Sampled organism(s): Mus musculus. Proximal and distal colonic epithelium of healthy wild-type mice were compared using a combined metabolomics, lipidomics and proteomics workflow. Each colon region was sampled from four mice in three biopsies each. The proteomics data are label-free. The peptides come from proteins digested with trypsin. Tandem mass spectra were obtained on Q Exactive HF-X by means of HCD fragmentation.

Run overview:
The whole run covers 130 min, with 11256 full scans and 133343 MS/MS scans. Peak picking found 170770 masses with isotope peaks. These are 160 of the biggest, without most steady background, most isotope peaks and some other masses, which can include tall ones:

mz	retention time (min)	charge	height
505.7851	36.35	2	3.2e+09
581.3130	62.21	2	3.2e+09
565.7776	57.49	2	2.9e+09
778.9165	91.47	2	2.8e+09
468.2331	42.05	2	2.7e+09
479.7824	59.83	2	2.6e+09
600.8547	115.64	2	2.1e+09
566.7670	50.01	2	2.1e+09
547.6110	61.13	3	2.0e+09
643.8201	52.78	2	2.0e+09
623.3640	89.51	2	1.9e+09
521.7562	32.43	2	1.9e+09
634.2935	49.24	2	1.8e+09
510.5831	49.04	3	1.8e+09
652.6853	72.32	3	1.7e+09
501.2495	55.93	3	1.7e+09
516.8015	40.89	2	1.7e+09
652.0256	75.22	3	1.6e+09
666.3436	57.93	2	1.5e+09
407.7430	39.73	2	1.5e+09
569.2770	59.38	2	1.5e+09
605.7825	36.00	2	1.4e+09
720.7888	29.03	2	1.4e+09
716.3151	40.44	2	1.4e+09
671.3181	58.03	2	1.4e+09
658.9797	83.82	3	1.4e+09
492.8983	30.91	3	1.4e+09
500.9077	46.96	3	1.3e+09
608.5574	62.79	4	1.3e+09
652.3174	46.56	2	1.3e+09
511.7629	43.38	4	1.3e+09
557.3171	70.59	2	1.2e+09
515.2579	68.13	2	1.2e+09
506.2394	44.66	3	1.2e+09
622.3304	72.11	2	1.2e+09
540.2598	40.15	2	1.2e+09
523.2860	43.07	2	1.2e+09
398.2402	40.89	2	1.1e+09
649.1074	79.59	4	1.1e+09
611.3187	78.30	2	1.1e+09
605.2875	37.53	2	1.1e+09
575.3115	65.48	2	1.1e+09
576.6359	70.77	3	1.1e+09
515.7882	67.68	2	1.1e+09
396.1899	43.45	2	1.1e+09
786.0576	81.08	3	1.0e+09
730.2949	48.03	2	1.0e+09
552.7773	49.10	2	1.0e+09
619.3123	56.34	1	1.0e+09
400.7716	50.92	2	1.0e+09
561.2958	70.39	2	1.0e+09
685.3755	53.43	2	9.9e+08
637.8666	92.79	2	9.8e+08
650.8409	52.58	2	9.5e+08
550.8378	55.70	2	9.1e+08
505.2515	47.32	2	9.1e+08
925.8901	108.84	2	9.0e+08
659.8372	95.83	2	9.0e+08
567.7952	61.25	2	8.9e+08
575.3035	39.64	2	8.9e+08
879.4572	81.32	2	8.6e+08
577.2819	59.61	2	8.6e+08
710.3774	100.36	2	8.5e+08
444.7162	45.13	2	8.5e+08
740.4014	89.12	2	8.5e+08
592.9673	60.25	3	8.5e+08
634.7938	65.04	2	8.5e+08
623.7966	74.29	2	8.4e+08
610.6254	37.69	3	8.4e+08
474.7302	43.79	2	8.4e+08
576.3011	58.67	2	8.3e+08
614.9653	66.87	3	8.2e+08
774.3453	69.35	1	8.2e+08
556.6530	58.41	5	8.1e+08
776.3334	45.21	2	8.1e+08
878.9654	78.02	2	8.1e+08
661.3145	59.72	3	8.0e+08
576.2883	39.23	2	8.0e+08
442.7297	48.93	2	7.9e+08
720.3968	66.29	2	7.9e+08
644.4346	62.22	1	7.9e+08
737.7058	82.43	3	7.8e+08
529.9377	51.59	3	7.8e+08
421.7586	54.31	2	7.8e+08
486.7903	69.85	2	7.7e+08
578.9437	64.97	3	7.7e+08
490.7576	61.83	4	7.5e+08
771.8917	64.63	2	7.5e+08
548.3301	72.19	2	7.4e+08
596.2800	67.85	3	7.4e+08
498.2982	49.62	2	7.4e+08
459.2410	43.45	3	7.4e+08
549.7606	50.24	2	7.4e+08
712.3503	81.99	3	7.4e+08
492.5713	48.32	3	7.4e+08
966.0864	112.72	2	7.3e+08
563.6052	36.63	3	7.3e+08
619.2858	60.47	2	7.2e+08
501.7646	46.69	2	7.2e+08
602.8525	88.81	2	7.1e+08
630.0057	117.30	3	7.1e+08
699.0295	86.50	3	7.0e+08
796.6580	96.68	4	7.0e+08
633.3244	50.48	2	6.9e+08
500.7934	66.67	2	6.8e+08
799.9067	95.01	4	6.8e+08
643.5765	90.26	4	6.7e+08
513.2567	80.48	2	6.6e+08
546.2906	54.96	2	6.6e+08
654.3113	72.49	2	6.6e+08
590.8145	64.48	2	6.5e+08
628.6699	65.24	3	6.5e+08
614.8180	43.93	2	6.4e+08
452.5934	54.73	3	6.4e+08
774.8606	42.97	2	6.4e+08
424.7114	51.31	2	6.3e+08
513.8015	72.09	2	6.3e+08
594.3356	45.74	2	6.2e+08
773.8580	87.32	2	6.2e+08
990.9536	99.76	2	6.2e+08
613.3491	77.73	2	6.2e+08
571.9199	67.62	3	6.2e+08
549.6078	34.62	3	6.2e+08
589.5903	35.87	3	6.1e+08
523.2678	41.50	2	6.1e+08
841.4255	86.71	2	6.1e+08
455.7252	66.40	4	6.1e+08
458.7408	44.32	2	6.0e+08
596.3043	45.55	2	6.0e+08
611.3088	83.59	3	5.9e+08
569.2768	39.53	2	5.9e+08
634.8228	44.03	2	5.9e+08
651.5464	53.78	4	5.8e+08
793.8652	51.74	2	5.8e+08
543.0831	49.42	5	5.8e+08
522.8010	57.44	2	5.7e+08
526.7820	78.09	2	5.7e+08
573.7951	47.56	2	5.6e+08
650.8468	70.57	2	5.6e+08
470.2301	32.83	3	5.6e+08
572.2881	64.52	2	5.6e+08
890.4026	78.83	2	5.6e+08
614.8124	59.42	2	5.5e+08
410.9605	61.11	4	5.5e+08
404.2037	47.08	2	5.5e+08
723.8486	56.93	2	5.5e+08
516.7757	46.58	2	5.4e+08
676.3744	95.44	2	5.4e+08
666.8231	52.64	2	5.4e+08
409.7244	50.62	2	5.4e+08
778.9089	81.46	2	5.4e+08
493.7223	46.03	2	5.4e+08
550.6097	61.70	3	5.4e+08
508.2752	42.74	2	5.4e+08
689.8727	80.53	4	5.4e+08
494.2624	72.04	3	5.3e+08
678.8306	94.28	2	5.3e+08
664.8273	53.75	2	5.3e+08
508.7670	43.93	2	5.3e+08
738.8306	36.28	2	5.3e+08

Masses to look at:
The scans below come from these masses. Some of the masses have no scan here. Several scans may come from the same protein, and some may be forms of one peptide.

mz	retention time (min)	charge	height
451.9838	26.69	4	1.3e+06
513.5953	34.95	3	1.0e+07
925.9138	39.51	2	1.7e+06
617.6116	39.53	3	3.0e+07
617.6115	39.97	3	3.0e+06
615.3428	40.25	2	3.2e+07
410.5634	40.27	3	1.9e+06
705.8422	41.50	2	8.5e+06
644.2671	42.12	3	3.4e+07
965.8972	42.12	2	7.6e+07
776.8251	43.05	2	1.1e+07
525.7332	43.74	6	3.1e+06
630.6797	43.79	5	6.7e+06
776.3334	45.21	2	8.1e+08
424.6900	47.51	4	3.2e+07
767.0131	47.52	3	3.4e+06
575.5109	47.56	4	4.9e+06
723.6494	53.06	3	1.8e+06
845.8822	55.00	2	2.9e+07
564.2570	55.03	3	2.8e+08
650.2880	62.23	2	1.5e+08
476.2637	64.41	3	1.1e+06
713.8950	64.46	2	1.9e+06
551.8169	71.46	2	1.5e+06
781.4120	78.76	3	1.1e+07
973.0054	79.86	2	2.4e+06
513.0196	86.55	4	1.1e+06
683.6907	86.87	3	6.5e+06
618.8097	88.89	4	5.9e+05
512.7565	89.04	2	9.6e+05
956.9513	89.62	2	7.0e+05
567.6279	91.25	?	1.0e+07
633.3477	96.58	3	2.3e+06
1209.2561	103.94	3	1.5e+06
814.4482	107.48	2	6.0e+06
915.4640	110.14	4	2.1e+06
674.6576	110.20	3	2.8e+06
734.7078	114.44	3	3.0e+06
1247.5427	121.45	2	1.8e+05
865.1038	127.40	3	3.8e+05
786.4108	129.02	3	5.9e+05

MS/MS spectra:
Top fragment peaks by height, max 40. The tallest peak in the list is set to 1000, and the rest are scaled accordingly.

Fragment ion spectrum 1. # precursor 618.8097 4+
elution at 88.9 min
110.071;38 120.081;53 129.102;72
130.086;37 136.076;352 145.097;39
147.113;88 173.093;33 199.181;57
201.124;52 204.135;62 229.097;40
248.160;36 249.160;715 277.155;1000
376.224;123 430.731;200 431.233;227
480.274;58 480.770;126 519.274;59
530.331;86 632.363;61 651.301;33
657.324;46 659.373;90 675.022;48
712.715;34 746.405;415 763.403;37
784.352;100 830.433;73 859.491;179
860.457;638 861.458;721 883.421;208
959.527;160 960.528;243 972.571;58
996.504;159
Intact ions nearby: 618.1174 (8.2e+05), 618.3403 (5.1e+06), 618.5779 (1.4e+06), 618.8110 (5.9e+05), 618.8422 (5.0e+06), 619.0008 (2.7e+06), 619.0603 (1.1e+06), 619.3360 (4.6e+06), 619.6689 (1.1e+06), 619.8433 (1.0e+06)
Matched peaks:
110.071: Imm-H
120.081: Imm-F
129.102: y(1)-H2O
130.086: y(1)-NH3
136.076: Imm-Y
147.113: y(1)
376.224: y(3)-NH3
651.301: y(11)²⁺
830.433: b(7)
First choice: GRLYPWGIVEVENPGHC(cam)DFVK
Reliability: possible, 60%
Could also be: anything else, possible, 40%
Source protein: Septin-4 (Septin4, P28661), if the peptide is right
Probably co-isolated: YKEEYAVLISEAQAIK, 3+, precursor 619.00. Ions: y(5) 530.331, y(6) 659.373, y(7) 746.405, b(6) 784.352, y(8) 859.491, b(7) 883.421, y(9) 972.571, b(8) 996.504

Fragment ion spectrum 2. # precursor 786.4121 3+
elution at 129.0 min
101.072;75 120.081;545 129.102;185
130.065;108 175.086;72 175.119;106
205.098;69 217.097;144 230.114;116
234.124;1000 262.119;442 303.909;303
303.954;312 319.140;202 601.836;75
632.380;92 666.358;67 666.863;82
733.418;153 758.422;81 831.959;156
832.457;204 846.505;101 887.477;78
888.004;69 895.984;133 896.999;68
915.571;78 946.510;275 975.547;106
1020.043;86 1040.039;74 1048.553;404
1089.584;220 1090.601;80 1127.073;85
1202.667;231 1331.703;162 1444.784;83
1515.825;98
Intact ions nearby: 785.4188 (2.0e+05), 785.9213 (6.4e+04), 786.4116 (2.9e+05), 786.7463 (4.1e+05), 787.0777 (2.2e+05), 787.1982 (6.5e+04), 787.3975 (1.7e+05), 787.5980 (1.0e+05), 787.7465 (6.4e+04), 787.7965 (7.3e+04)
Matched peaks:
101.072: Imm-Q
120.081: Imm-F
175.119: y(1)
205.098: internal-FG
230.114: internal-TQ
234.124: a(2)
262.119: b(2)
319.140: b(3)
601.836: y(10)²⁺
632.380: y(5)
666.358: y(11)²⁺
666.863: y(11)²⁺ isotope
733.418: y(6)
758.422: y(13)²⁺
831.959: y(14)²⁺
832.457: y(14)²⁺ isotope
846.505: y(7)
887.477: y(15)-NH3²⁺
895.984: y(15)²⁺
946.510: y(16)²⁺
975.547: y(8)
1020.043: y(17)²⁺
1040.039: y(18)-NH3²⁺
1048.553: y(18)²⁺
1089.584: y(9)
1202.667: y(10)
1331.703: y(11)
1444.784: y(12)
1515.825: y(13)
First choice: NFGFTQFALELNELTSELKR
Reliability: confident, 99%
Source protein: Oxysterol-binding protein (Osbpl7, A2A716)

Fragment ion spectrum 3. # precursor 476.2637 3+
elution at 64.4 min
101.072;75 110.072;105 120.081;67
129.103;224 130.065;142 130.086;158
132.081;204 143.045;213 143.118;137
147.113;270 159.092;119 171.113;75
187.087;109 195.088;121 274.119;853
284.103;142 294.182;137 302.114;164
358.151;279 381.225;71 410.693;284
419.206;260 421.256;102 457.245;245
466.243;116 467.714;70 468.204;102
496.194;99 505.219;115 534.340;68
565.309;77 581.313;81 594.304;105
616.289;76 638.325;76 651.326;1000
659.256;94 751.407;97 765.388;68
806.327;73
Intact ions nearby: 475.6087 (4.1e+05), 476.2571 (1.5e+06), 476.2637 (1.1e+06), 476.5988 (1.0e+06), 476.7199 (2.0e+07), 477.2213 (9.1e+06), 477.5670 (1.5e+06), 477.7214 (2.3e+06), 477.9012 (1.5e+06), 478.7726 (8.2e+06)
Matched peaks:
101.072: Imm-Q
110.072: Imm-H
421.256: b(4)
466.243: y(4)
534.340: b(5)
565.309: y(5)
765.388: y(7)
First choice: HIAVLQAEVYGAR
Reliability: probable, 90%
Source protein: Golgi-associated PDZ and coiled-coil motif-containing protein (Gopc, Q8BH60)
Probably co-isolated: DWGHYFK, 2+, precursor 476.72. Ions: y(1) 147.113, y(2) 294.182, b(2) 302.114, y(3) 457.245, b(4) 496.194, y(4) 594.304, y(5) 651.326, b(5) 659.256, b(6) 806.327

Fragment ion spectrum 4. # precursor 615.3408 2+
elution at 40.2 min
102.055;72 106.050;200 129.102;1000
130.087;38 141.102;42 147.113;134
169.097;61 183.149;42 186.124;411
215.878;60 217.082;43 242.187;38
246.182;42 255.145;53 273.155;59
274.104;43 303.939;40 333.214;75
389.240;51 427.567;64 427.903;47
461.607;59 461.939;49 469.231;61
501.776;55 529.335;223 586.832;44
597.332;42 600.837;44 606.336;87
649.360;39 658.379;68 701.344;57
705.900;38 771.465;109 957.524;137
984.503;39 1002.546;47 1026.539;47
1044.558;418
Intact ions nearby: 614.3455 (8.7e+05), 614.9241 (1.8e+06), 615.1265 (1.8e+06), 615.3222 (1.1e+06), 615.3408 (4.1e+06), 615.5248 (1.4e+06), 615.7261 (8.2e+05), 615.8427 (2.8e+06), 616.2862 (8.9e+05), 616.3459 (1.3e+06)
Matched peaks:
102.055: Imm-E
129.102: y(1)-H2O
130.087: y(1)-NH3
147.113: y(1)
169.097: b(2)-NH3
186.124: b(2)
246.182: y(2)
255.145: b(3)-H2O
273.155: b(3)
274.104: internal-SGE
333.214: y(3)
469.231: internal-EIEP
529.335: y(5)
586.832: y(11)²⁺
606.336: p-H2O²⁺
658.379: y(6)
701.344: b(7)
771.465: y(7)
957.524: y(9)
984.503: b(10)
1026.539: y(10)-H2O
1044.558: y(10)
First choice: GKSGEIEPVSVK
Reliability: confident, 99%
Source protein: 10 kDa heat shock protein, mitochondrial (Hspe1, Q64433)

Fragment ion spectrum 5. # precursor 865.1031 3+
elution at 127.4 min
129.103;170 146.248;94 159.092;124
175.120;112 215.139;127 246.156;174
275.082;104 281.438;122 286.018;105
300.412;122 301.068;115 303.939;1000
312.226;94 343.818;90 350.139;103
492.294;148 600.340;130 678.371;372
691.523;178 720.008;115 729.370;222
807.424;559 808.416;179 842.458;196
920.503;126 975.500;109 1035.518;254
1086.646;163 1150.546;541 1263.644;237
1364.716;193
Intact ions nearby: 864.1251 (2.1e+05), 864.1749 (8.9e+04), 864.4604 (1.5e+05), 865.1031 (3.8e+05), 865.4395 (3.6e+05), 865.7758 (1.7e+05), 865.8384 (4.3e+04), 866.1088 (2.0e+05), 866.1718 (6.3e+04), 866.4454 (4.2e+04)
Matched peaks:
159.092: Imm-W
175.120: y(1)
215.139: a(2)
246.156: y(2)
275.082: internal-NC(cam)
492.294: y(4)
678.371: y(5)
729.370: b(6)
807.424: y(6)
842.458: b(7)
920.503: y(7)
1035.518: y(8)
1150.546: y(9)
1263.644: y(10)
First choice: IEKETQILNC(cam)TLDDIEWFVAR
Reliability: confident, 99%
Source protein: Epidermal growth factor receptor kinase substrate 8-like protein 2 (Eps8l2, Q99K30)

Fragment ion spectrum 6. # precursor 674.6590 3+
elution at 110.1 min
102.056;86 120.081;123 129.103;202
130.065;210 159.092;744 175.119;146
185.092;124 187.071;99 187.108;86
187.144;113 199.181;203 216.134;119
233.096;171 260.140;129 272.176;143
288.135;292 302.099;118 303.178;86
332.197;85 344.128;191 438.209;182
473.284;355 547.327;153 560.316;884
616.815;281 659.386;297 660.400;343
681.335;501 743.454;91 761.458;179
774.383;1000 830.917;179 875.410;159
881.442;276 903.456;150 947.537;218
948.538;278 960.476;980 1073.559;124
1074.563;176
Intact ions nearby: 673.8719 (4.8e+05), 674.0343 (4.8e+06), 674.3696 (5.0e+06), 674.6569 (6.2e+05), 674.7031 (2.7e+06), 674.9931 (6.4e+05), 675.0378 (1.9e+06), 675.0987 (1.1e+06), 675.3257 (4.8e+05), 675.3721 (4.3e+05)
Matched peaks:
102.056: a(1)
159.092: Imm-W
175.119: y(1)
233.096: a(2)
272.176: y(2)
344.128: b(3)-H2O
616.815: y(10)²⁺
681.335: y(11)²⁺
774.383: y(12)²⁺
830.917: y(13)²⁺
881.442: y(14)²⁺
First choice: EMTLWESLGETWMRPR
Reliability: probable, 90%
Source protein: Epidermal growth factor receptor kinase substrate 8-like protein 2 (Eps8l2, Q99K30)
Probably co-isolated: SKFALITWIGEDVSGLQR, 3+, precursor 674.04. Ions: b(2) 216.134, y(2) 303.178, y(4) 473.284, b(5) 547.327, y(5) 560.316, y(6) 659.386, b(7) 761.458, y(8) 903.456, b(8) 947.537, y(9) 960.476, y(10) 1073.559

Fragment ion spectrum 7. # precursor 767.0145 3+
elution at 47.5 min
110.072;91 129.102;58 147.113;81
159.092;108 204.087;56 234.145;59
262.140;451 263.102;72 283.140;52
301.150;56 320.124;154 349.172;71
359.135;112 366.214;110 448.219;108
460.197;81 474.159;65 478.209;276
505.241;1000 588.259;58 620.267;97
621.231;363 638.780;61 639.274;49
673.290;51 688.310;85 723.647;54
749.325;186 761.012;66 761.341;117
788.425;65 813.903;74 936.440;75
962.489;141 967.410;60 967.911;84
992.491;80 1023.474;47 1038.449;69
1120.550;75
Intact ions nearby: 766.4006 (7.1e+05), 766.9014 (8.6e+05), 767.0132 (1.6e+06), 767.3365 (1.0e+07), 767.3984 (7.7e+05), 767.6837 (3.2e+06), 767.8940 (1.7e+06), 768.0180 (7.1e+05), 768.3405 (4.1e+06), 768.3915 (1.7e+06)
Matched peaks:
110.072: Imm-H
366.214: y(3)
588.259: b(10)²⁺
638.780: b(11)²⁺
673.290: b(12)-H2O²⁺
761.012: p-H2O³⁺
761.341: p-NH3³⁺
936.440: y(9)
967.410: b(18)²⁺
967.911: b(18)²⁺ isotope
1023.474: y(10)
1038.449: b(9)
First choice: RAEDSYTSQHTSPESEGAPHL
Reliability: probable, 90%
Source protein: Epidermal growth factor receptor kinase substrate 8-like protein 2 (Eps8l2, Q99K30)

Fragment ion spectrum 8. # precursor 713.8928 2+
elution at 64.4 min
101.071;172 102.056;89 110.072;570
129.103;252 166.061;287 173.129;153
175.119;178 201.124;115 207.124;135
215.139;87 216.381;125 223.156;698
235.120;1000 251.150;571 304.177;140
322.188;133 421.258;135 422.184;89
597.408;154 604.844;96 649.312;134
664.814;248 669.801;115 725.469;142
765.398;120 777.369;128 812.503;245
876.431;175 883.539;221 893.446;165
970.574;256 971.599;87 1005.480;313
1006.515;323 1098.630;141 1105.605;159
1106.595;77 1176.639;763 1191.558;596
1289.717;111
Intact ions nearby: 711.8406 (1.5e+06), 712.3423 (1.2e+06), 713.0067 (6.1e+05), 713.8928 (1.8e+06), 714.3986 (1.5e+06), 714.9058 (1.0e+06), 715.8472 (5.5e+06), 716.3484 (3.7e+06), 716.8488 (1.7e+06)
Matched peaks:
101.071: Imm-Q
102.056: Imm-E
110.072: Imm-H
175.119: y(1)
223.156: a(2)
251.150: b(2)
304.177: b(3)-H2O
322.188: b(3)
421.258: b(4)
765.398: y(7)
876.431: y(8)-NH3
893.446: y(8)
1006.515: y(9)
1105.605: y(10)
1106.595: b(10)-H2O
1176.639: y(11)
1289.717: y(12)
First choice: HIAVLQAEVYGAR
Reliability: confident, 99%
Source protein: Golgi-associated PDZ and coiled-coil motif-containing protein (Gopc, Q8BH60)
Probably co-isolated: LSQQSASGAPVLLR, 2+, precursor 713.91. Ions: b(2) 201.124, y(5) 597.408, y(7) 725.469, y(8) 812.503, y(9) 883.539, y(10) 970.574, y(11) 1098.630

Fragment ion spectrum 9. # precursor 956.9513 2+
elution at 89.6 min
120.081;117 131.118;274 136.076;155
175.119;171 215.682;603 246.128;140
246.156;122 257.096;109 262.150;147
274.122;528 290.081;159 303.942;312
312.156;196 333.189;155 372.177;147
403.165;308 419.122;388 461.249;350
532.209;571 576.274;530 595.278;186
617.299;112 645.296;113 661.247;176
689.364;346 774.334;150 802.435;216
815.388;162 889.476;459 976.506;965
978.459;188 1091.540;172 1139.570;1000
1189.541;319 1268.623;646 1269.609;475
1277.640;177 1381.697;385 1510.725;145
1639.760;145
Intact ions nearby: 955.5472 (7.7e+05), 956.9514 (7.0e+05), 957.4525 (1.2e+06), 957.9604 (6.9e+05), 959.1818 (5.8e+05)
Matched peaks:
136.076: Imm-Y
175.119: y(1)
246.128: a(2)
262.150: y(2)
274.122: b(2)
290.081: internal-C(cam)E
333.189: y(3)
372.177: internal-EEL
403.165: b(3)
419.122: internal-C(cam)EE
461.249: y(4)
532.209: b(4)
576.274: y(5)
617.299: a(5)
645.296: b(5)
689.364: y(6)
774.334: b(6)
802.435: y(7)
889.476: y(8)
976.506: y(9)
1139.570: y(10)
1268.623: y(11)
1381.697: y(12)
1510.725: y(13)
First choice: LC(cam)EELEYSSLLDQASR
Reliability: confident, 99%
Source protein: Oxysterol-binding protein (Osbpl7, A2A716)

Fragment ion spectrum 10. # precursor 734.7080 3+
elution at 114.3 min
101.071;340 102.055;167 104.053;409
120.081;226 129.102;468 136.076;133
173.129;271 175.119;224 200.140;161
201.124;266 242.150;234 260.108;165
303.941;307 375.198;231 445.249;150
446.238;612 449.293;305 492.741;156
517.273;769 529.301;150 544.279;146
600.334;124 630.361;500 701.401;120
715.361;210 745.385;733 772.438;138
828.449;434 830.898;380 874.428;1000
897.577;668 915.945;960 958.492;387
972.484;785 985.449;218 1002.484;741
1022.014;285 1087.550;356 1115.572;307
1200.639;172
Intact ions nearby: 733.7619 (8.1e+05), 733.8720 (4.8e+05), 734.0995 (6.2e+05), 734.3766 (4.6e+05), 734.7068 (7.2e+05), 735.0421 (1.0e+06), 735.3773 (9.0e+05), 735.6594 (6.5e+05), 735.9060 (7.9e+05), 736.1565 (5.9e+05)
Matched peaks:
101.071: Imm-Q
102.055: Imm-E
104.053: Imm-M
173.129: internal-SL-CO
175.119: y(1)
200.140: b(2)
201.124: internal-SL
242.150: internal-QL
260.108: internal-MQ
375.198: y(3)
446.238: y(4)
492.741: y(9)-H2O²⁺
517.273: y(5)
529.301: b(5)
544.279: b(10)²⁺
600.334: b(6)
630.361: y(6)
715.361: b(7)
745.385: y(7)
828.449: b(8)
874.428: y(8)
958.492: y(17)²⁺
985.449: y(9)-NH3
1002.484: y(9)
1087.550: b(10)
1115.572: y(10)
1200.639: b(11)
First choice: AKSLEADLMQLQEDLAAAER
Reliability: confident, 99%
Source protein: Myosin-11 (Myh11, O08638)

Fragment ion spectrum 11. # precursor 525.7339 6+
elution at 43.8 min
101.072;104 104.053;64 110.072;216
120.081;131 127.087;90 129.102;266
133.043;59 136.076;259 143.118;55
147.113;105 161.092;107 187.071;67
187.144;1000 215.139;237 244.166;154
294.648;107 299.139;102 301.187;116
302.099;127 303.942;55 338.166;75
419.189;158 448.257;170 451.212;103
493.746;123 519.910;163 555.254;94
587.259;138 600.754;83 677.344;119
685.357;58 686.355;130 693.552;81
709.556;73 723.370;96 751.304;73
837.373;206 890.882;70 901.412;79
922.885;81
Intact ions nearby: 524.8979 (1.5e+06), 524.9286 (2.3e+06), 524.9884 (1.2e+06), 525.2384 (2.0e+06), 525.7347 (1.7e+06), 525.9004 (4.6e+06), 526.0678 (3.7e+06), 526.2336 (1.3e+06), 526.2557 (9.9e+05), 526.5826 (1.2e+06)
Matched peaks:
104.053: Imm-M
110.072: Imm-H
120.081: Imm-F
129.102: y(1)-H2O
133.043: Imm-C(cam)
136.076: Imm-Y
147.113: y(1)
187.071: internal-EG
187.144: a(2)
215.139: b(2)
244.166: y(2)
301.187: y(3)
448.257: y(4)
587.259: y(10)²⁺
890.882: y(15)-CH4SO²⁺
922.885: y(15)²⁺
First choice: TLTSGGHAEHEGKPYC(cam)NHPC(cam)YSAM(ox)FGPK
Reliability: probable, 90%
Source protein: Cysteine-rich protein 1 (Crip1, P63254)

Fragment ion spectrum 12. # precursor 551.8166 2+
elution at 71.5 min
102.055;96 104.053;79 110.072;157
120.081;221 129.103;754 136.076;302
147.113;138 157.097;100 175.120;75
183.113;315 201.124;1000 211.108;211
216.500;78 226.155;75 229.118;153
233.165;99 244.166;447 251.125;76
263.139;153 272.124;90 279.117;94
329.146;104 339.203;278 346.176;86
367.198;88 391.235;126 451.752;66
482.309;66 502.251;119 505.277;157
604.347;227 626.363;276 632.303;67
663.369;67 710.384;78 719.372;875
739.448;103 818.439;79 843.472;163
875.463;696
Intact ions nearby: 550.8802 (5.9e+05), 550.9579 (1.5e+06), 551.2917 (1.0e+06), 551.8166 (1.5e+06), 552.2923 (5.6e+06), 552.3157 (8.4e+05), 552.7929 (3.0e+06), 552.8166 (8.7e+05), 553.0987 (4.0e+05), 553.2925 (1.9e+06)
Matched peaks:
136.076: Imm-Y
175.120: y(1)
183.113: b(2)-H2O
201.124: b(2)
346.176: b(3)-H2O
482.309: y(4)
626.363: y(6)
739.448: y(7)
First choice: LSYLGSPPLR
Reliability: confident, 99%
Source protein: Growth factor receptor-bound protein 7 (Grb7, Q03160)
Probably co-isolated: EVGVDVNFPK, 2+, precursor 552.29. Ions: y(1) 147.113, b(2) 229.118, y(2) 244.166, y(3) 391.235, y(4) 505.277, y(5) 604.347, y(6) 719.372, y(7) 818.439, y(8) 875.463

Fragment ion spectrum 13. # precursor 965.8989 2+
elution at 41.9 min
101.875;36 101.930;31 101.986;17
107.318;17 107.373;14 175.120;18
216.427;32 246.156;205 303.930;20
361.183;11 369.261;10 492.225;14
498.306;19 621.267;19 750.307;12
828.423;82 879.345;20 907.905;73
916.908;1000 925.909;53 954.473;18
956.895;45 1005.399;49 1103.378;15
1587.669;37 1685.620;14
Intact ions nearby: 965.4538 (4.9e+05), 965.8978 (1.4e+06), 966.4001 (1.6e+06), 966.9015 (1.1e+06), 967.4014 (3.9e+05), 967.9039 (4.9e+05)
Matched peaks:
175.120: y(1)
246.156: y(2)
361.183: y(3)
369.261: b(3)
492.225: y(4)
498.306: b(4)
621.267: y(5)
750.307: y(6)
828.423: b(7)
879.345: y(7)
916.908: p-H3PO4²⁺
954.473: b(9)-H3PO4
956.895: p-H2O²⁺
1005.399: y(9)-H3PO4
1103.378: y(9)
1587.669: b(14)-H3PO4
1685.620: b(14)
First choice: RVIENTDGS(ph)EEEMDAR
Reliability: confident, 98%
Source protein: Myosin-11 (Myh11, O08638)

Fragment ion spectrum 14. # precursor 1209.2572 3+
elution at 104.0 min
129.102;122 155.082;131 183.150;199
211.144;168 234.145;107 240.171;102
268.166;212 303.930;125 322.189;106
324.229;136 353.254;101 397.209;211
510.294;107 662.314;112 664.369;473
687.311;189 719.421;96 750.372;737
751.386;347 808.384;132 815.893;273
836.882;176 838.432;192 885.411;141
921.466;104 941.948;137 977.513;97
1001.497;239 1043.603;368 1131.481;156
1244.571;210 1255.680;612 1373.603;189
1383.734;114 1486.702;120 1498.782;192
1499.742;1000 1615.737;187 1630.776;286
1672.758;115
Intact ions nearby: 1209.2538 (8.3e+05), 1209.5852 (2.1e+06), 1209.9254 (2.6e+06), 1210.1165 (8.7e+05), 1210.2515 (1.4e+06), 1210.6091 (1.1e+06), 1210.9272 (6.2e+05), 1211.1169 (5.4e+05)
Matched peaks:
129.102: y(1)-H2O
155.082: internal-GP
183.150: internal-PL-CO
211.144: internal-PL
234.145: y(2)
268.166: internal-GPL
324.229: internal-PLI
397.209: y(3)
510.294: y(4)
664.369: y(6)
687.311: b(12)²⁺
750.372: y(15)²⁺
815.893: y(16)²⁺
836.882: b(15)²⁺
838.432: y(8)
885.411: b(16)²⁺
941.948: b(17)²⁺
977.513: y(19)²⁺
1001.497: y(9)
1131.481: b(10)
1244.571: b(11)
1373.603: b(12)
1486.702: b(13)
1499.742: y(15)
1615.737: b(14)
1630.776: y(16)
1672.758: b(15)
First choice: KLDDQSEDEALELEGPLIMPGSGSIYSSPGLYSK
Reliability: confident, 99%
Source protein: Fermitin family homolog 2 (Fermt2, Q8CIB5)
Probably co-isolated: ASYISSAQLDQPDPGAVAAAAIFR, 2+, precursor 1210.12. Ions: y(2) 322.189, y(7) 719.421, b(8) 808.384, b(9) 921.466, y(11) 1043.603, y(13) 1255.680, y(14) 1383.734

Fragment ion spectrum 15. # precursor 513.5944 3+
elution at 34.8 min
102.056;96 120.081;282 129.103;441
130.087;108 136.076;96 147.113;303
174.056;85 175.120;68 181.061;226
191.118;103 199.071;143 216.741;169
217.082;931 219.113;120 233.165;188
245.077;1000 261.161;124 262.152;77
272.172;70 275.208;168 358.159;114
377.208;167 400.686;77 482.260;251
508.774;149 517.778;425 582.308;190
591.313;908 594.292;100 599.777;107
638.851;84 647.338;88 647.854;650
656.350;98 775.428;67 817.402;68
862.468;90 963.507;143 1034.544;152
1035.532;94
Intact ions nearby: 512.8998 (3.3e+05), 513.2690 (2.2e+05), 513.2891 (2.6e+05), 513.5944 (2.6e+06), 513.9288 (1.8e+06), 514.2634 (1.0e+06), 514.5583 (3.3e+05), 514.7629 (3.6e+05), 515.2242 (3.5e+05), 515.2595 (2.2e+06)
Matched peaks:
102.056: Imm-E
120.081: Imm-F
129.103: y(1)-H2O
130.087: y(1)-NH3
147.113: y(1)
191.118: internal-FA-CO
217.082: a(2)
219.113: internal-FA
233.165: internal-IF-CO
245.077: b(2)
261.161: internal-IF
275.208: y(2)
358.159: b(3)
482.260: y(8)²⁺
508.774: y(9)-H2O²⁺
517.778: y(9)²⁺
582.308: y(10)-H2O²⁺
591.313: y(10)²⁺
638.851: y(11)-H2O²⁺
647.338: y(5)
647.854: y(11)²⁺
775.428: y(6)
862.468: y(7)
963.507: y(8)
1034.544: y(9)
First choice: DEIFATSKENEKK
Reliability: confident, 99%
Source protein: Myosin-11 (Myh11, O08638)

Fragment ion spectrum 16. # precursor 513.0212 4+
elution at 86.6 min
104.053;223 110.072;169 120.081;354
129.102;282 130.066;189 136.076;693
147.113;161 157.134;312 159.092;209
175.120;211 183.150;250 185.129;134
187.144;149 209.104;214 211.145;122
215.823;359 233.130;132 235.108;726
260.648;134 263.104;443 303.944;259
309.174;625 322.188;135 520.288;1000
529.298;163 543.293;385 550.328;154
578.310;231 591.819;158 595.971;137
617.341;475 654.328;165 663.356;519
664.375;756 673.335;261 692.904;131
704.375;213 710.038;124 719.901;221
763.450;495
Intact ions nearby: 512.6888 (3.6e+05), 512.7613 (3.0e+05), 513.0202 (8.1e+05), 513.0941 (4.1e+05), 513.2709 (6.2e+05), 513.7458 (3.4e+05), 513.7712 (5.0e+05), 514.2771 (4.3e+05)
Matched peaks:
110.072: Imm-H
120.081: Imm-F
136.076: Imm-Y
175.120: y(1)
209.104: b(2)
260.648: y(4)²⁺
309.174: y(5)²⁺
322.188: b(3)
520.288: y(4)
543.293: b(9)²⁺
591.819: b(10)²⁺
617.341: y(5)
704.375: y(6)
First choice: AHIKFPIDYPYSPPTFR
Reliability: confident, 99%
Source protein: Ubiquitin-conjugating enzyme E2 R2 (Ube2r2, Q6ZWZ2)

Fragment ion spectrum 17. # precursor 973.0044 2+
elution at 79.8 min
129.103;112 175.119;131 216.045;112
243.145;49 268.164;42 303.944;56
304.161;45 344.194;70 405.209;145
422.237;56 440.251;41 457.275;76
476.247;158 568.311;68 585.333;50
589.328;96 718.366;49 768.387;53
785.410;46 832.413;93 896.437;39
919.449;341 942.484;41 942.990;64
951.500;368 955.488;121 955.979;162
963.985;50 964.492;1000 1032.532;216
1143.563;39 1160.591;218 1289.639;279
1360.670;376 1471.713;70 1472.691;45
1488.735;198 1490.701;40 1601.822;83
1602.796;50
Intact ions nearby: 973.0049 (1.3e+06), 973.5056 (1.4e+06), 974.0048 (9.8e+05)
Matched peaks:
175.119: y(1)
243.145: b(2)
304.161: y(2)
344.194: b(3)
405.209: y(3)
440.251: b(4)-NH3
457.275: b(4)
476.247: y(4)
568.311: b(5)-NH3
585.333: b(5)
589.328: y(5)
718.366: y(6)
768.387: b(7)-NH3
785.410: b(7)
832.413: y(7)
896.437: b(8)-NH3
919.449: y(8)
963.985: p-H2O²⁺
964.492: p-NH3²⁺
1032.532: y(9)
1143.563: y(10)-NH3
1160.591: y(10)
1289.639: y(11)
1360.670: y(12)
1471.713: y(13)-NH3
1488.735: y(13)
1601.822: y(14)
First choice: (carb)-KATLQAEQLSNELATER
Reliability: probable, 85%
Could also be: anything else, unlikely, 15%
Source protein: Myosin-11 (Myh11, O08638)

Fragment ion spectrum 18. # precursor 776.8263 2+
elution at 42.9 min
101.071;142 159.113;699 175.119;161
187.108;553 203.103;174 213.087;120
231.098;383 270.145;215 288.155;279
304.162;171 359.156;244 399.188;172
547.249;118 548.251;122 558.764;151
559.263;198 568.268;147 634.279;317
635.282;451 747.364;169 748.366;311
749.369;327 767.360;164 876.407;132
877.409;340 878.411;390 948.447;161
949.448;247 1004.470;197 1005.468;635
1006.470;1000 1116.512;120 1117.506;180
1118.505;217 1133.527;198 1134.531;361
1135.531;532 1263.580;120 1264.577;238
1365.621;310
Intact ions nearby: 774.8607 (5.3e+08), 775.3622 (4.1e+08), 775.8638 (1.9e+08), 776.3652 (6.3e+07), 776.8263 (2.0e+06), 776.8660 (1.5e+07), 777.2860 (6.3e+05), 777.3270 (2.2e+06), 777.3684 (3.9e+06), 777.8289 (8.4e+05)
Matched peaks: -
First choice: unassigned

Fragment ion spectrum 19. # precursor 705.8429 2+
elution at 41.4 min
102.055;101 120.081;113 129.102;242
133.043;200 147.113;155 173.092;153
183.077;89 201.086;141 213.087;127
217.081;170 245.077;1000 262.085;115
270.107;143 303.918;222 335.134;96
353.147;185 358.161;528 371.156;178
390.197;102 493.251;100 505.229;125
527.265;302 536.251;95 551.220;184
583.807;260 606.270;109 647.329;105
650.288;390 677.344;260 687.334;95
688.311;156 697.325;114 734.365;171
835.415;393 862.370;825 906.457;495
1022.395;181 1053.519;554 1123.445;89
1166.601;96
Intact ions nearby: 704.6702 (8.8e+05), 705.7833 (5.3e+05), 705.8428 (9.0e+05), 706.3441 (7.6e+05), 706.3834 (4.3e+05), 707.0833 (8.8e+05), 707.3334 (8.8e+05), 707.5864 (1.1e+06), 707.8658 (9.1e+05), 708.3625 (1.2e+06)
Against scan 15, the neutral mass is about 128.09 Da lighter. Shared peaks include scan 15's b(2), b(3) and y(1). Moved by the same mass, divided by the ion's charge: scan 15's y(6) to 647.329 (y(5) here), y(7) to 734.365 (y(6) here), y(8) to 835.415 (y(7) here), y(9) to 906.457 (y(8) here), y(10)²⁺ to 527.265 (y(9)²⁺ here).
Matched peaks:
102.055: Imm-E
120.081: Imm-F
129.102: y(1)-H2O
147.113: y(1)
173.092: internal-AT
217.081: a(2)
245.077: b(2)
358.161: b(3)
390.197: y(3)
505.229: b(4)
527.265: y(9)²⁺
583.807: y(10)²⁺
647.329: y(5)
697.325: p-NH3²⁺
734.365: y(6)
835.415: y(7)
906.457: y(8)
1053.519: y(9)
1166.601: y(10)
First choice: DEIFATSKENEK
Reliability: confident, 99%
Source protein: Myosin-11 (Myh11, O08638)

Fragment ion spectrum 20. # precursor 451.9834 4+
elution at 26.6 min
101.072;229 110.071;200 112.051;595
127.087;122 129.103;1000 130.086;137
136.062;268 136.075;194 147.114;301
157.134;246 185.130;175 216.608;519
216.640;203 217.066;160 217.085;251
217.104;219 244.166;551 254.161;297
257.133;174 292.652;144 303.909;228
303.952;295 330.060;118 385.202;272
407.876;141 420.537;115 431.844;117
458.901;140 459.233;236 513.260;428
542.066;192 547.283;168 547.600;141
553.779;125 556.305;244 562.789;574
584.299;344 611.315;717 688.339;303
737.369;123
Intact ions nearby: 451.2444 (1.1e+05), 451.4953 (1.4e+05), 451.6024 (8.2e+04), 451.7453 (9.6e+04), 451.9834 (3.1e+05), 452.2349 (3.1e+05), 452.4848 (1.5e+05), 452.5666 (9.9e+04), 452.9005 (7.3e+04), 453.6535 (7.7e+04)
Matched peaks:
101.072: Imm-Q
110.071: Imm-H
129.103: y(1)-H2O
130.086: y(1)-NH3
147.114: y(1)
254.161: b(2)
257.133: b(4)²⁺
292.652: b(5)²⁺
385.202: b(3)
407.876: y(11)³⁺
513.260: b(4)
553.779: y(10)-H2O²⁺
556.305: a(5)
562.789: y(10)²⁺
584.299: b(5)
611.315: y(11)²⁺
First choice: RPMQAPPGHDQDSLKK
Reliability: probable, 90%
Source protein: Golgi-associated PDZ and coiled-coil motif-containing protein (Gopc, Q8BH60)

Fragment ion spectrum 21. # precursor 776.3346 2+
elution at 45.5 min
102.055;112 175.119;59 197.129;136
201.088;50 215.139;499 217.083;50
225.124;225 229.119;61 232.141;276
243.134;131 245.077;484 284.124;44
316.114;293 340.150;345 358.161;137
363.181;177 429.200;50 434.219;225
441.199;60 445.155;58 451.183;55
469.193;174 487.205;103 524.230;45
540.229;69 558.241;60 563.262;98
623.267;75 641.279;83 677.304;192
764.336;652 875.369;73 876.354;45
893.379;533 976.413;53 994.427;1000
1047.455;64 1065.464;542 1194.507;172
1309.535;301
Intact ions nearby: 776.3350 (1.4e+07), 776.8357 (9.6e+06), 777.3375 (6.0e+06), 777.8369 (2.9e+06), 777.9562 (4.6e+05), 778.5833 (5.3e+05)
Matched peaks:
102.055: a(1)
175.119: y(1)
201.088: internal-EA
215.139: a(2)
217.083: internal-ES
225.124: b(2)-H2O
229.119: internal-LD
232.141: y(2)
243.134: b(2)
245.077: internal-DE
316.114: internal-DEA
340.150: b(3)-H2O
358.161: b(3)
363.181: y(3)
429.200: internal-LDEA
434.219: y(4)
469.193: b(4)-H2O
487.205: b(4)
524.230: y(10)-H2O²⁺
540.229: b(5)-H2O
558.241: b(5)
563.262: y(5)
641.279: b(6)-H2O
677.304: y(6)
764.336: y(7)
875.369: b(8)
876.354: y(8)-NH3
893.379: y(8)
976.413: y(9)-H2O
994.427: y(9)
1047.455: y(10)-H2O
1065.464: y(10)
1194.507: y(11)
1309.535: y(12)
First choice: ELDEATESNEAMGR
Reliability: confident, 99%
Source protein: Myosin-11 (Myh11, O08638)

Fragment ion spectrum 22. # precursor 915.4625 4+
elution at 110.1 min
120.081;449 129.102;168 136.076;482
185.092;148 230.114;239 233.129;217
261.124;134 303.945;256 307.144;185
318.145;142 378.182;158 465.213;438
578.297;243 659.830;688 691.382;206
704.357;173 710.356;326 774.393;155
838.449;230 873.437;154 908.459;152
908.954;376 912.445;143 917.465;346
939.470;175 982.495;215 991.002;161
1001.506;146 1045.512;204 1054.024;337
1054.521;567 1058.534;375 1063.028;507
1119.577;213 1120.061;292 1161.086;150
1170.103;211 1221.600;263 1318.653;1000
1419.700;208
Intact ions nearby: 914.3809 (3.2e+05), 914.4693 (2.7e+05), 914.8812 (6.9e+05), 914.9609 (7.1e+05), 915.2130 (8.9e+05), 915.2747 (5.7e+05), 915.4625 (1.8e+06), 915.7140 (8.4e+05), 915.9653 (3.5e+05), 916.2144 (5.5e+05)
Matched peaks: -
First choice: no reliable match

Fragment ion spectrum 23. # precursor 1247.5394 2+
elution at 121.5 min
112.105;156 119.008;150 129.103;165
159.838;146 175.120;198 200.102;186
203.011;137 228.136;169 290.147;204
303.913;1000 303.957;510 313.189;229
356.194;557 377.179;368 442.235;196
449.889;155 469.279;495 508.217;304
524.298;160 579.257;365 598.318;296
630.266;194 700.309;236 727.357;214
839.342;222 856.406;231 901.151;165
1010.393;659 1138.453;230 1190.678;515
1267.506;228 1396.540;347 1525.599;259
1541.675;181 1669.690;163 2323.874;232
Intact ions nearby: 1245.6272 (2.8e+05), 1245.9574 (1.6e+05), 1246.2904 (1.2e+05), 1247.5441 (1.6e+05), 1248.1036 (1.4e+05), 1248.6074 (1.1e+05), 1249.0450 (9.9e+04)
Matched peaks:
129.103: a(1)
175.120: y(1)
200.102: internal-AQ
228.136: b(2)
290.147: y(2)
313.189: internal-AQL
356.194: b(3)
377.179: y(3)
469.279: b(4)
508.217: y(4)
579.257: y(5)
598.318: b(5)
727.357: b(6)
839.342: y(7)
856.406: b(7)
1010.393: y(9)
1138.453: y(10)
1267.506: y(11)
1396.540: y(12)
1525.599: y(13)
1541.675: b(13)
First choice: (carb)-IAQLEEELEEEQGNMEAMSDR
Reliability: probable, 90%
Source protein: Myosin-11 (Myh11, O08638)

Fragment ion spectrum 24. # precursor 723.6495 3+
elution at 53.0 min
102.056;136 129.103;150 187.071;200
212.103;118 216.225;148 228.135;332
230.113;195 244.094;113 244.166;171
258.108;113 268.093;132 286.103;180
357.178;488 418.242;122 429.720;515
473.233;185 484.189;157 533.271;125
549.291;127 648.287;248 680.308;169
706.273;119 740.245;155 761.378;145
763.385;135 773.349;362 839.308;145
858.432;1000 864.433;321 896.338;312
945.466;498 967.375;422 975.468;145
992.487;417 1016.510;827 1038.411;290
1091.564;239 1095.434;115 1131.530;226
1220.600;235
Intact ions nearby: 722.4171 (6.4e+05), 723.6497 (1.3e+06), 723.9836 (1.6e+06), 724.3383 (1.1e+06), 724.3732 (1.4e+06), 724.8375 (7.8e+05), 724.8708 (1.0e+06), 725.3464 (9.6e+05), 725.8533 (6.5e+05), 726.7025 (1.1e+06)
Matched peaks:
102.056: Imm-E
187.071: b(2)
228.135: internal-VGA
258.108: internal-AGE
418.242: y(4)
429.720: y(8)²⁺
473.233: y(9)²⁺
484.189: b(10)²⁺
533.271: y(5)
648.287: y(6)
740.245: b(7)
761.378: y(7)
839.308: b(8)
858.432: y(8)
896.338: b(9)
945.466: y(9)
967.375: b(10)
1038.411: b(11)
1095.434: b(12)
1131.530: y(11)
First choice: DAHEN(deam)GDVGAAGESPLDDTAAR
Reliability: probable, 90%
Source protein: Golgi-associated PDZ and coiled-coil motif-containing protein (Gopc, Q8BH60)

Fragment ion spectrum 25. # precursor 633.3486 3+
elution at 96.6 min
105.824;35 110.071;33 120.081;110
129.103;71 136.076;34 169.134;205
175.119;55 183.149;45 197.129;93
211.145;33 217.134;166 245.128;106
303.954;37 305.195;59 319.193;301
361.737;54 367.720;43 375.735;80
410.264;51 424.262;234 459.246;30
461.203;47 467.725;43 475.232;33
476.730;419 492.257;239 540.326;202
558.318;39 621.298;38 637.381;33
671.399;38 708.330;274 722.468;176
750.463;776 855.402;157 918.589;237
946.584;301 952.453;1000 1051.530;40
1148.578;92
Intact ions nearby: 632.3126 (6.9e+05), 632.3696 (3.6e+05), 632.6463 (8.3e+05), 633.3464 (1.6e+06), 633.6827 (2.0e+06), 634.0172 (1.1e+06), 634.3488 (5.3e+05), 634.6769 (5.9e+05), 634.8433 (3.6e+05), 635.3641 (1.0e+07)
Matched peaks:
120.081: Imm-F
136.076: Imm-Y
169.134: internal-PV-CO
175.119: y(1)
183.149: internal-LP-CO
197.129: internal-PV
211.145: internal-LP
217.134: internal-PF-CO
245.128: internal-PF
319.193: b(6)²⁺
375.735: b(7)²⁺
424.262: b(8)²⁺
461.203: internal-PFSE
467.725: y(8)-H2O²⁺
475.232: y(4)-NH3
476.730: y(8)²⁺
492.257: y(4)
540.326: b(5)
621.298: y(5)
637.381: b(6)
708.330: y(6)
722.468: a(7)
750.463: b(7)
855.402: y(7)
918.589: a(9)
946.584: b(9)
952.453: y(8)
1051.530: y(9)
1148.578: y(10)
First choice: NRVGLPLPVPFSEPGYR
Reliability: confident, 99%
Source protein: Epidermal growth factor receptor kinase substrate 8-like protein 2 (Eps8l2, Q99K30)

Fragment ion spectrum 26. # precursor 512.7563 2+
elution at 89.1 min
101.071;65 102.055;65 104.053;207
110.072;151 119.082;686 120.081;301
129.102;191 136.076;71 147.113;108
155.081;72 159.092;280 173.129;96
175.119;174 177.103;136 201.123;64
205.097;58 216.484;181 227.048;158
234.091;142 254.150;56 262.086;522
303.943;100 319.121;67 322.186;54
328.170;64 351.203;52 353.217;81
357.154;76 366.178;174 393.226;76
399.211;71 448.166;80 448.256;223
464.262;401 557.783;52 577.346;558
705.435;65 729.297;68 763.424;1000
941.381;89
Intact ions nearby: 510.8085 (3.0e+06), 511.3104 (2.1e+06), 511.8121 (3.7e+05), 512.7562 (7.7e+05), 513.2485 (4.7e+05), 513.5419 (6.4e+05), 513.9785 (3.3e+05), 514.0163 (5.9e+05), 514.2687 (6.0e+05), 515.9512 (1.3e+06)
Matched peaks:
120.081: Imm-F
159.092: Imm-W
175.119: y(1)
234.091: a(2)
262.086: b(2)
322.186: y(2)
393.226: y(3)
448.166: b(3)
464.262: y(4)
577.346: y(5)
763.424: y(6)
First choice: TC(cam)WLAAFR
Reliability: confident, 99%
Source protein: Growth factor receptor-bound protein 7 (Grb7, Q03160)

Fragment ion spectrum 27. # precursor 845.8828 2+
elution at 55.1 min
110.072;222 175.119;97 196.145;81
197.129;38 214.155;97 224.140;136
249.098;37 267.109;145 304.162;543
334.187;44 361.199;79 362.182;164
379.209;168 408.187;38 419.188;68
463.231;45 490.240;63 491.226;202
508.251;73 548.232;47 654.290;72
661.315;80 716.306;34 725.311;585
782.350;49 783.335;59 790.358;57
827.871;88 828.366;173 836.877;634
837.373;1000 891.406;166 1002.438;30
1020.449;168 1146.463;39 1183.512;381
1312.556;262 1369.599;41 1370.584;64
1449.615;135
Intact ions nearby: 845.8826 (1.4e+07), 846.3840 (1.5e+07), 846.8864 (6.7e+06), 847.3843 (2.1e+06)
Matched peaks:
110.072: Imm-H
175.119: y(1)
214.155: a(2)
224.140: b(2)-H2O
249.098: internal-HE-H2O
267.109: internal-HE
304.162: y(2)
361.199: b(3)-H2O
362.182: b(3)-NH3
379.209: b(3)
419.188: y(3)
490.240: b(4)-H2O
491.226: b(4)-NH3
508.251: b(4)
548.232: y(4)
654.290: b(5)-NH3
661.315: y(5)
716.306: y(11)-H2O²⁺
725.311: y(11)²⁺
782.350: b(6)-H2O
783.335: b(6)-NH3
790.358: y(6)
836.877: p-H2O²⁺
837.373: p-NH3²⁺
891.406: y(7)
1002.438: y(8)-H2O
1020.449: y(8)
1183.512: y(9)
1312.556: y(10)
1369.599: b(11)-H2O
1370.584: b(11)-NH3
1449.615: y(11)
First choice: QLHEYETELEDER
Reliability: confident, 99%
Source protein: Myosin-11 (Myh11, O08638)

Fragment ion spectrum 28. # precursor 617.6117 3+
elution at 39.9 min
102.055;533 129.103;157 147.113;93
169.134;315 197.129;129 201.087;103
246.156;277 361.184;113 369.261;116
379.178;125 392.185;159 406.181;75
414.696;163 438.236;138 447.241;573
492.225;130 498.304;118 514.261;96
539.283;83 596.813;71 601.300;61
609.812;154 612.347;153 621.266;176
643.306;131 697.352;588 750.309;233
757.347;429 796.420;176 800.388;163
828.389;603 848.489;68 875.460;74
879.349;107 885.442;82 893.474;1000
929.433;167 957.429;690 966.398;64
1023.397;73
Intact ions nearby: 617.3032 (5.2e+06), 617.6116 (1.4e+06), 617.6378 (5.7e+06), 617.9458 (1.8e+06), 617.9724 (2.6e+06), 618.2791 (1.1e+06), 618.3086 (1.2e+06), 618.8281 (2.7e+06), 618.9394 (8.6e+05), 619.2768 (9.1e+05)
Relative to scan 13, the neutral mass is about 79.97 Da lighter. The peaks in common include that scan's b(3), b(4), y(2), y(3), y(4), y(5), y(6) and y(7). Shifted by that mass: scan 13's y(9) to 1023.397.
Matched peaks:
102.055: Imm-E
246.156: y(2)
361.184: y(3)
369.261: b(3)
492.225: y(4)
498.304: b(4)
612.347: b(5)
621.266: y(5)
750.309: y(6)
879.349: y(7)
885.442: b(8)
1023.397: y(9)
First choice: RVIENTDGSEEEMDAR
Reliability: confident, 99%
Source protein: Myosin-11 (Myh11, O08638)
Probably co-isolated: LREDENAEPVGTTYQK, 3+, precursor 617.30. Ions: y(1) 147.113, y(3) 438.236, b(4) 514.261, y(4) 539.283, b(5) 643.306, y(6) 697.352, b(6) 757.347, y(7) 796.420, b(7) 828.389, y(8) 893.474, b(8) 957.429

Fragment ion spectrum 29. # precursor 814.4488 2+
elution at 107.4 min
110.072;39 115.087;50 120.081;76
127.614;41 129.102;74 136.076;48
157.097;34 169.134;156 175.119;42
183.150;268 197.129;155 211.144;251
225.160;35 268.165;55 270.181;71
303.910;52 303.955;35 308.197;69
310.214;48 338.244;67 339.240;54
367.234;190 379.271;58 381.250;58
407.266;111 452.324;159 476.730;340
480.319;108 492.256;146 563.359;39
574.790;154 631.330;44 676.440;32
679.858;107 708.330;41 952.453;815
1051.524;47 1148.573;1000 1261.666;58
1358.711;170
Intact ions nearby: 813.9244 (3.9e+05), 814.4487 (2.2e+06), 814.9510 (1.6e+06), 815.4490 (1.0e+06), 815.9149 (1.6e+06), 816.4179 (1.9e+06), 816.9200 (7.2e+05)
Relative to scan 25, the neutral mass is about 270.14 Da lighter. Shared peaks include scan 25's y(1), y(4), y(6), y(8), y(8)²⁺, y(9) and y(10). Moved by the same mass: that scan's b(5) to 270.181 (b(3) here), b(6) to 367.234 (b(4) here), b(7) to 480.319 (b(5) here), b(9) to 676.440 (b(7) here).
Matched peaks:
120.081: Imm-F
129.102: a(2)
136.076: Imm-Y
157.097: b(2)
169.134: internal-PV-CO
175.119: y(1)
183.150: internal-LP-CO
197.129: internal-PV
211.144: internal-LP
268.165: internal-GLP
270.181: b(3)
308.197: internal-PLP
310.214: internal-LPV
339.240: a(4)
367.234: b(4)
381.250: internal-GLPL
407.266: internal-PLPV
452.324: a(5)
476.730: y(8)²⁺
480.319: b(5)
492.256: y(4)
574.790: y(10)²⁺
631.330: y(11)²⁺
676.440: b(7)
679.858: y(12)²⁺
708.330: y(6)
952.453: y(8)
1051.524: y(9)
1148.573: y(10)
1261.666: y(11)
1358.711: y(12)
First choice: VGLPLPVPFSEPGYR
Reliability: confident, 99%
Source protein: Epidermal growth factor receptor kinase substrate 8-like protein 2 (Eps8l2, Q99K30)

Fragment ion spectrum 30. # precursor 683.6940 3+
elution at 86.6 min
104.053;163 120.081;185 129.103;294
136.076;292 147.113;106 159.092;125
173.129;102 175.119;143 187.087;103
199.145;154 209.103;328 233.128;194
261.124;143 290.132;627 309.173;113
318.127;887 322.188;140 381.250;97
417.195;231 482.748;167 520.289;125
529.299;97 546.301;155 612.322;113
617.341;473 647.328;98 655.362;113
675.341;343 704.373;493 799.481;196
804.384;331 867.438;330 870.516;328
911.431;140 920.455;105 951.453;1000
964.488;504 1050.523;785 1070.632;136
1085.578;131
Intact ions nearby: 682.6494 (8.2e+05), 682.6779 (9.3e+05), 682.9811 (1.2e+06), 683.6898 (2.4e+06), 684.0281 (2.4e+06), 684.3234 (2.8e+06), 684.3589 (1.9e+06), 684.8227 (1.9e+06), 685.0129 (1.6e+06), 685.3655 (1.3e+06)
Same neutral mass as scan 16, at another charge and at about the same time. Shared peaks include that scan's b(2), b(3), y(1), y(4), y(5), y(5)²⁺ and y(6).
Matched peaks:
120.081: Imm-F
136.076: Imm-Y
175.119: y(1)
209.103: b(2)
309.173: y(5)²⁺
322.188: b(3)
482.748: y(8)²⁺
520.289: y(4)
617.341: y(5)
704.373: y(6)
867.438: y(7)
964.488: y(8)
1085.578: b(9)
First choice: AHIKFPIDYPYSPPTFR
Reliability: confident, 99%
Source protein: Ubiquitin-conjugating enzyme E2 R2 (Ube2r2, Q6ZWZ2)
Probably co-isolated: MWVFEETVNGR, 2+, precursor 684.32. Ions: b(2) 318.127, b(3) 417.195, y(5) 546.301, y(6) 675.341, y(7) 804.384, y(8) 951.453, y(9) 1050.523

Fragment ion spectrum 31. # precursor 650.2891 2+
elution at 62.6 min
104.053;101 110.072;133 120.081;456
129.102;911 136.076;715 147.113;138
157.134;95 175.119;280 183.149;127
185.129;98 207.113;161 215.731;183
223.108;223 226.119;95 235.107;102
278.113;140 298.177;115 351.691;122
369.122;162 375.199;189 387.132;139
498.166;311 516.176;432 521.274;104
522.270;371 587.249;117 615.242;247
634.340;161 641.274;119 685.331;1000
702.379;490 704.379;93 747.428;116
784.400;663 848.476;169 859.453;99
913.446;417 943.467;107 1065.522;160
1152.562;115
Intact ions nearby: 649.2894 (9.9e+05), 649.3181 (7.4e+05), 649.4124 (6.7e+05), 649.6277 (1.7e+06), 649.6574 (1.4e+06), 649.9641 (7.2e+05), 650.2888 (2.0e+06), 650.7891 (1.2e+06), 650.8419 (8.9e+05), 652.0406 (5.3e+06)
Matched peaks:
120.081: Imm-F
136.076: Imm-Y
175.119: y(1)
369.122: b(3)-H2O
375.199: y(3)
387.132: b(3)
498.166: b(4)-H2O
516.176: b(4)
521.274: y(8)²⁺
522.270: y(4)
587.249: a(5)
615.242: b(5)
641.274: p-H2O²⁺
685.331: y(5)
784.400: y(6)
913.446: y(7)
First choice: C(pyrocam)DKEVYFAER
Reliability: likely, 75%
Could also be: anything else, unlikely, 25%
Source protein: Cysteine-rich protein 1 (Crip1, P63254), if the peptide is right

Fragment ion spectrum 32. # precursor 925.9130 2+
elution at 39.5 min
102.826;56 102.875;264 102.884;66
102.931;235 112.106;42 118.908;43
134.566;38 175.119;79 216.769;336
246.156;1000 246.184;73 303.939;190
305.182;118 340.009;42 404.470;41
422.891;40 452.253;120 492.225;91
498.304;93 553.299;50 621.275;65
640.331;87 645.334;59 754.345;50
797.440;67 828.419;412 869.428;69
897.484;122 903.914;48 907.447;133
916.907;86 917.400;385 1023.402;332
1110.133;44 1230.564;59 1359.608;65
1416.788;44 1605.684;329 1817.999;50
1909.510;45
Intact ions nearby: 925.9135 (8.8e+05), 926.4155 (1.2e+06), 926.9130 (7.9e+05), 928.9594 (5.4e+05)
Same neutral mass as scan 28, in a different charge state and at about the same time. Shared peaks include scan 28's b(4), y(2), y(4), y(5) and y(9).
Matched peaks:
175.119: y(1)
246.156: y(2)
492.225: y(4)
498.304: b(4)
621.275: y(5)
828.419: b(7)
916.907: p-H2O²⁺
917.400: p-NH3²⁺
1023.402: y(9)
1230.564: b(11)
1359.608: b(12)
1605.684: b(14)
First choice: RVIENTDGSEEEMDAR
Reliability: probable, 90%
Source protein: Myosin-11 (Myh11, O08638)

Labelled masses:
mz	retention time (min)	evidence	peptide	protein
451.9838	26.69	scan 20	RPMQAPPGHDQDSLKK	Gopc
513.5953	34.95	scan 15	DEIFATSKENEKK	Myh11
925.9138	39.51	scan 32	RVIENTDGSEEEMDAR	Myh11
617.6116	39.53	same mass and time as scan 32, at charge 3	RVIENTDGSEEEMDAR	Myh11
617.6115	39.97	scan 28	RVIENTDGSEEEMDAR	Myh11
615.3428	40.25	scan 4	GKSGEIEPVSVK	Hspe1
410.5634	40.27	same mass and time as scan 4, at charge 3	GKSGEIEPVSVK	Hspe1
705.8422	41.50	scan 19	DEIFATSKENEK	Myh11
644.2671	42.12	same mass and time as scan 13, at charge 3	RVIENTDGS(ph)EEEMDAR	Myh11
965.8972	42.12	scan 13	RVIENTDGS(ph)EEEMDAR	Myh11
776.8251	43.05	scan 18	unknown	-
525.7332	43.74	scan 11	TLTSGGHAEHEGKPYC(cam)NHPC(cam)YSAM(ox)FGPK	Crip1
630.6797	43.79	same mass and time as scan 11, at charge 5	TLTSGGHAEHEGKPYC(cam)NHPC(cam)YSAM(ox)FGPK	Crip1
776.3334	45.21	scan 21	ELDEATESNEAMGR	Myh11
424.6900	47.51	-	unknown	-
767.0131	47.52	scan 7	RAEDSYTSQHTSPESEGAPHL	Eps8l2
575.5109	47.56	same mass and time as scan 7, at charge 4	RAEDSYTSQHTSPESEGAPHL	Eps8l2
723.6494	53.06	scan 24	DAHEN(deam)GDVGAAGESPLDDTAAR	Gopc
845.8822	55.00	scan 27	QLHEYETELEDER	Myh11
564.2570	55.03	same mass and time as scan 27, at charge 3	QLHEYETELEDER	Myh11
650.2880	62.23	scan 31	C(pyrocam)DKEVYFAER (uncertain)	Crip1, if the peptide is right
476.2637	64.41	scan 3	HIAVLQAEVYGAR	Gopc
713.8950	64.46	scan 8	HIAVLQAEVYGAR	Gopc
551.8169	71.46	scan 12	LSYLGSPPLR	Grb7
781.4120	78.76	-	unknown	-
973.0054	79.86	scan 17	(carb)-KATLQAEQLSNELATER	Myh11
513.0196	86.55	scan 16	AHIKFPIDYPYSPPTFR	Ube2r2
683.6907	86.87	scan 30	AHIKFPIDYPYSPPTFR	Ube2r2
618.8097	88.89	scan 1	GRLYPWGIVEVENPGHC(cam)DFVK (uncertain)	Septin4, if the peptide is right
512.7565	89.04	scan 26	TC(cam)WLAAFR	Grb7
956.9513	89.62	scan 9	LC(cam)EELEYSSLLDQASR	Osbpl7
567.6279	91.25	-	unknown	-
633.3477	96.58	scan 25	NRVGLPLPVPFSEPGYR	Eps8l2
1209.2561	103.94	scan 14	KLDDQSEDEALELEGPLIMPGSGSIYSSPGLYSK	Fermt2
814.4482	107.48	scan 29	VGLPLPVPFSEPGYR	Eps8l2
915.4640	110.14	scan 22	unknown	-
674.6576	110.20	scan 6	EMTLWESLGETWMRPR	Eps8l2
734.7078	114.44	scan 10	AKSLEADLMQLQEDLAAAER	Myh11
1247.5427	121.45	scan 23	(carb)-IAQLEEELEEEQGNMEAMSDR	Myh11
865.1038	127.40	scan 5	IEKETQILNC(cam)TLDDIEWFVAR	Eps8l2
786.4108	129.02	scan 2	NFGFTQFALELNELTSELKR	Osbpl7

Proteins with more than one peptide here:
- Scans 2 and 9: 2 peptides of Oxysterol-binding protein (Osbpl7, A2A716). These scans cover residues 505-520 and 728-747 of its 837 residues.
- Scans 3, 8, 20 and 24: 3 peptides of Golgi-associated PDZ and coiled-coil motif-containing protein (Gopc, Q8BH60). These scans cover residues 193-205, 265-280 and 429-450 of its 463 residues.
- Scans 5, 6, 7, 25 and 29: 5 peptides of Epidermal growth factor receptor kinase substrate 8-like protein 2 (Eps8l2, Q99K30). These scans cover residues 222-238, 255-275, 391-406 and 709-729 of its 729 residues.
- Scans 10, 13, 15, 17, 19, 21, 23, 27, 28 and 32: 8 peptides of Myosin-11 (Myh11, O08638). These scans cover residues 1597-1609, 1669-1701, 1738-1758, 1761-1777, 1906-1919 and 1946-1961 of its 1972 residues.
- Scans 12 and 26: 2 peptides of Growth factor receptor-bound protein 7 (Grb7, Q03160). These scans cover residues 330-337 and 359-368 of its 535 residues.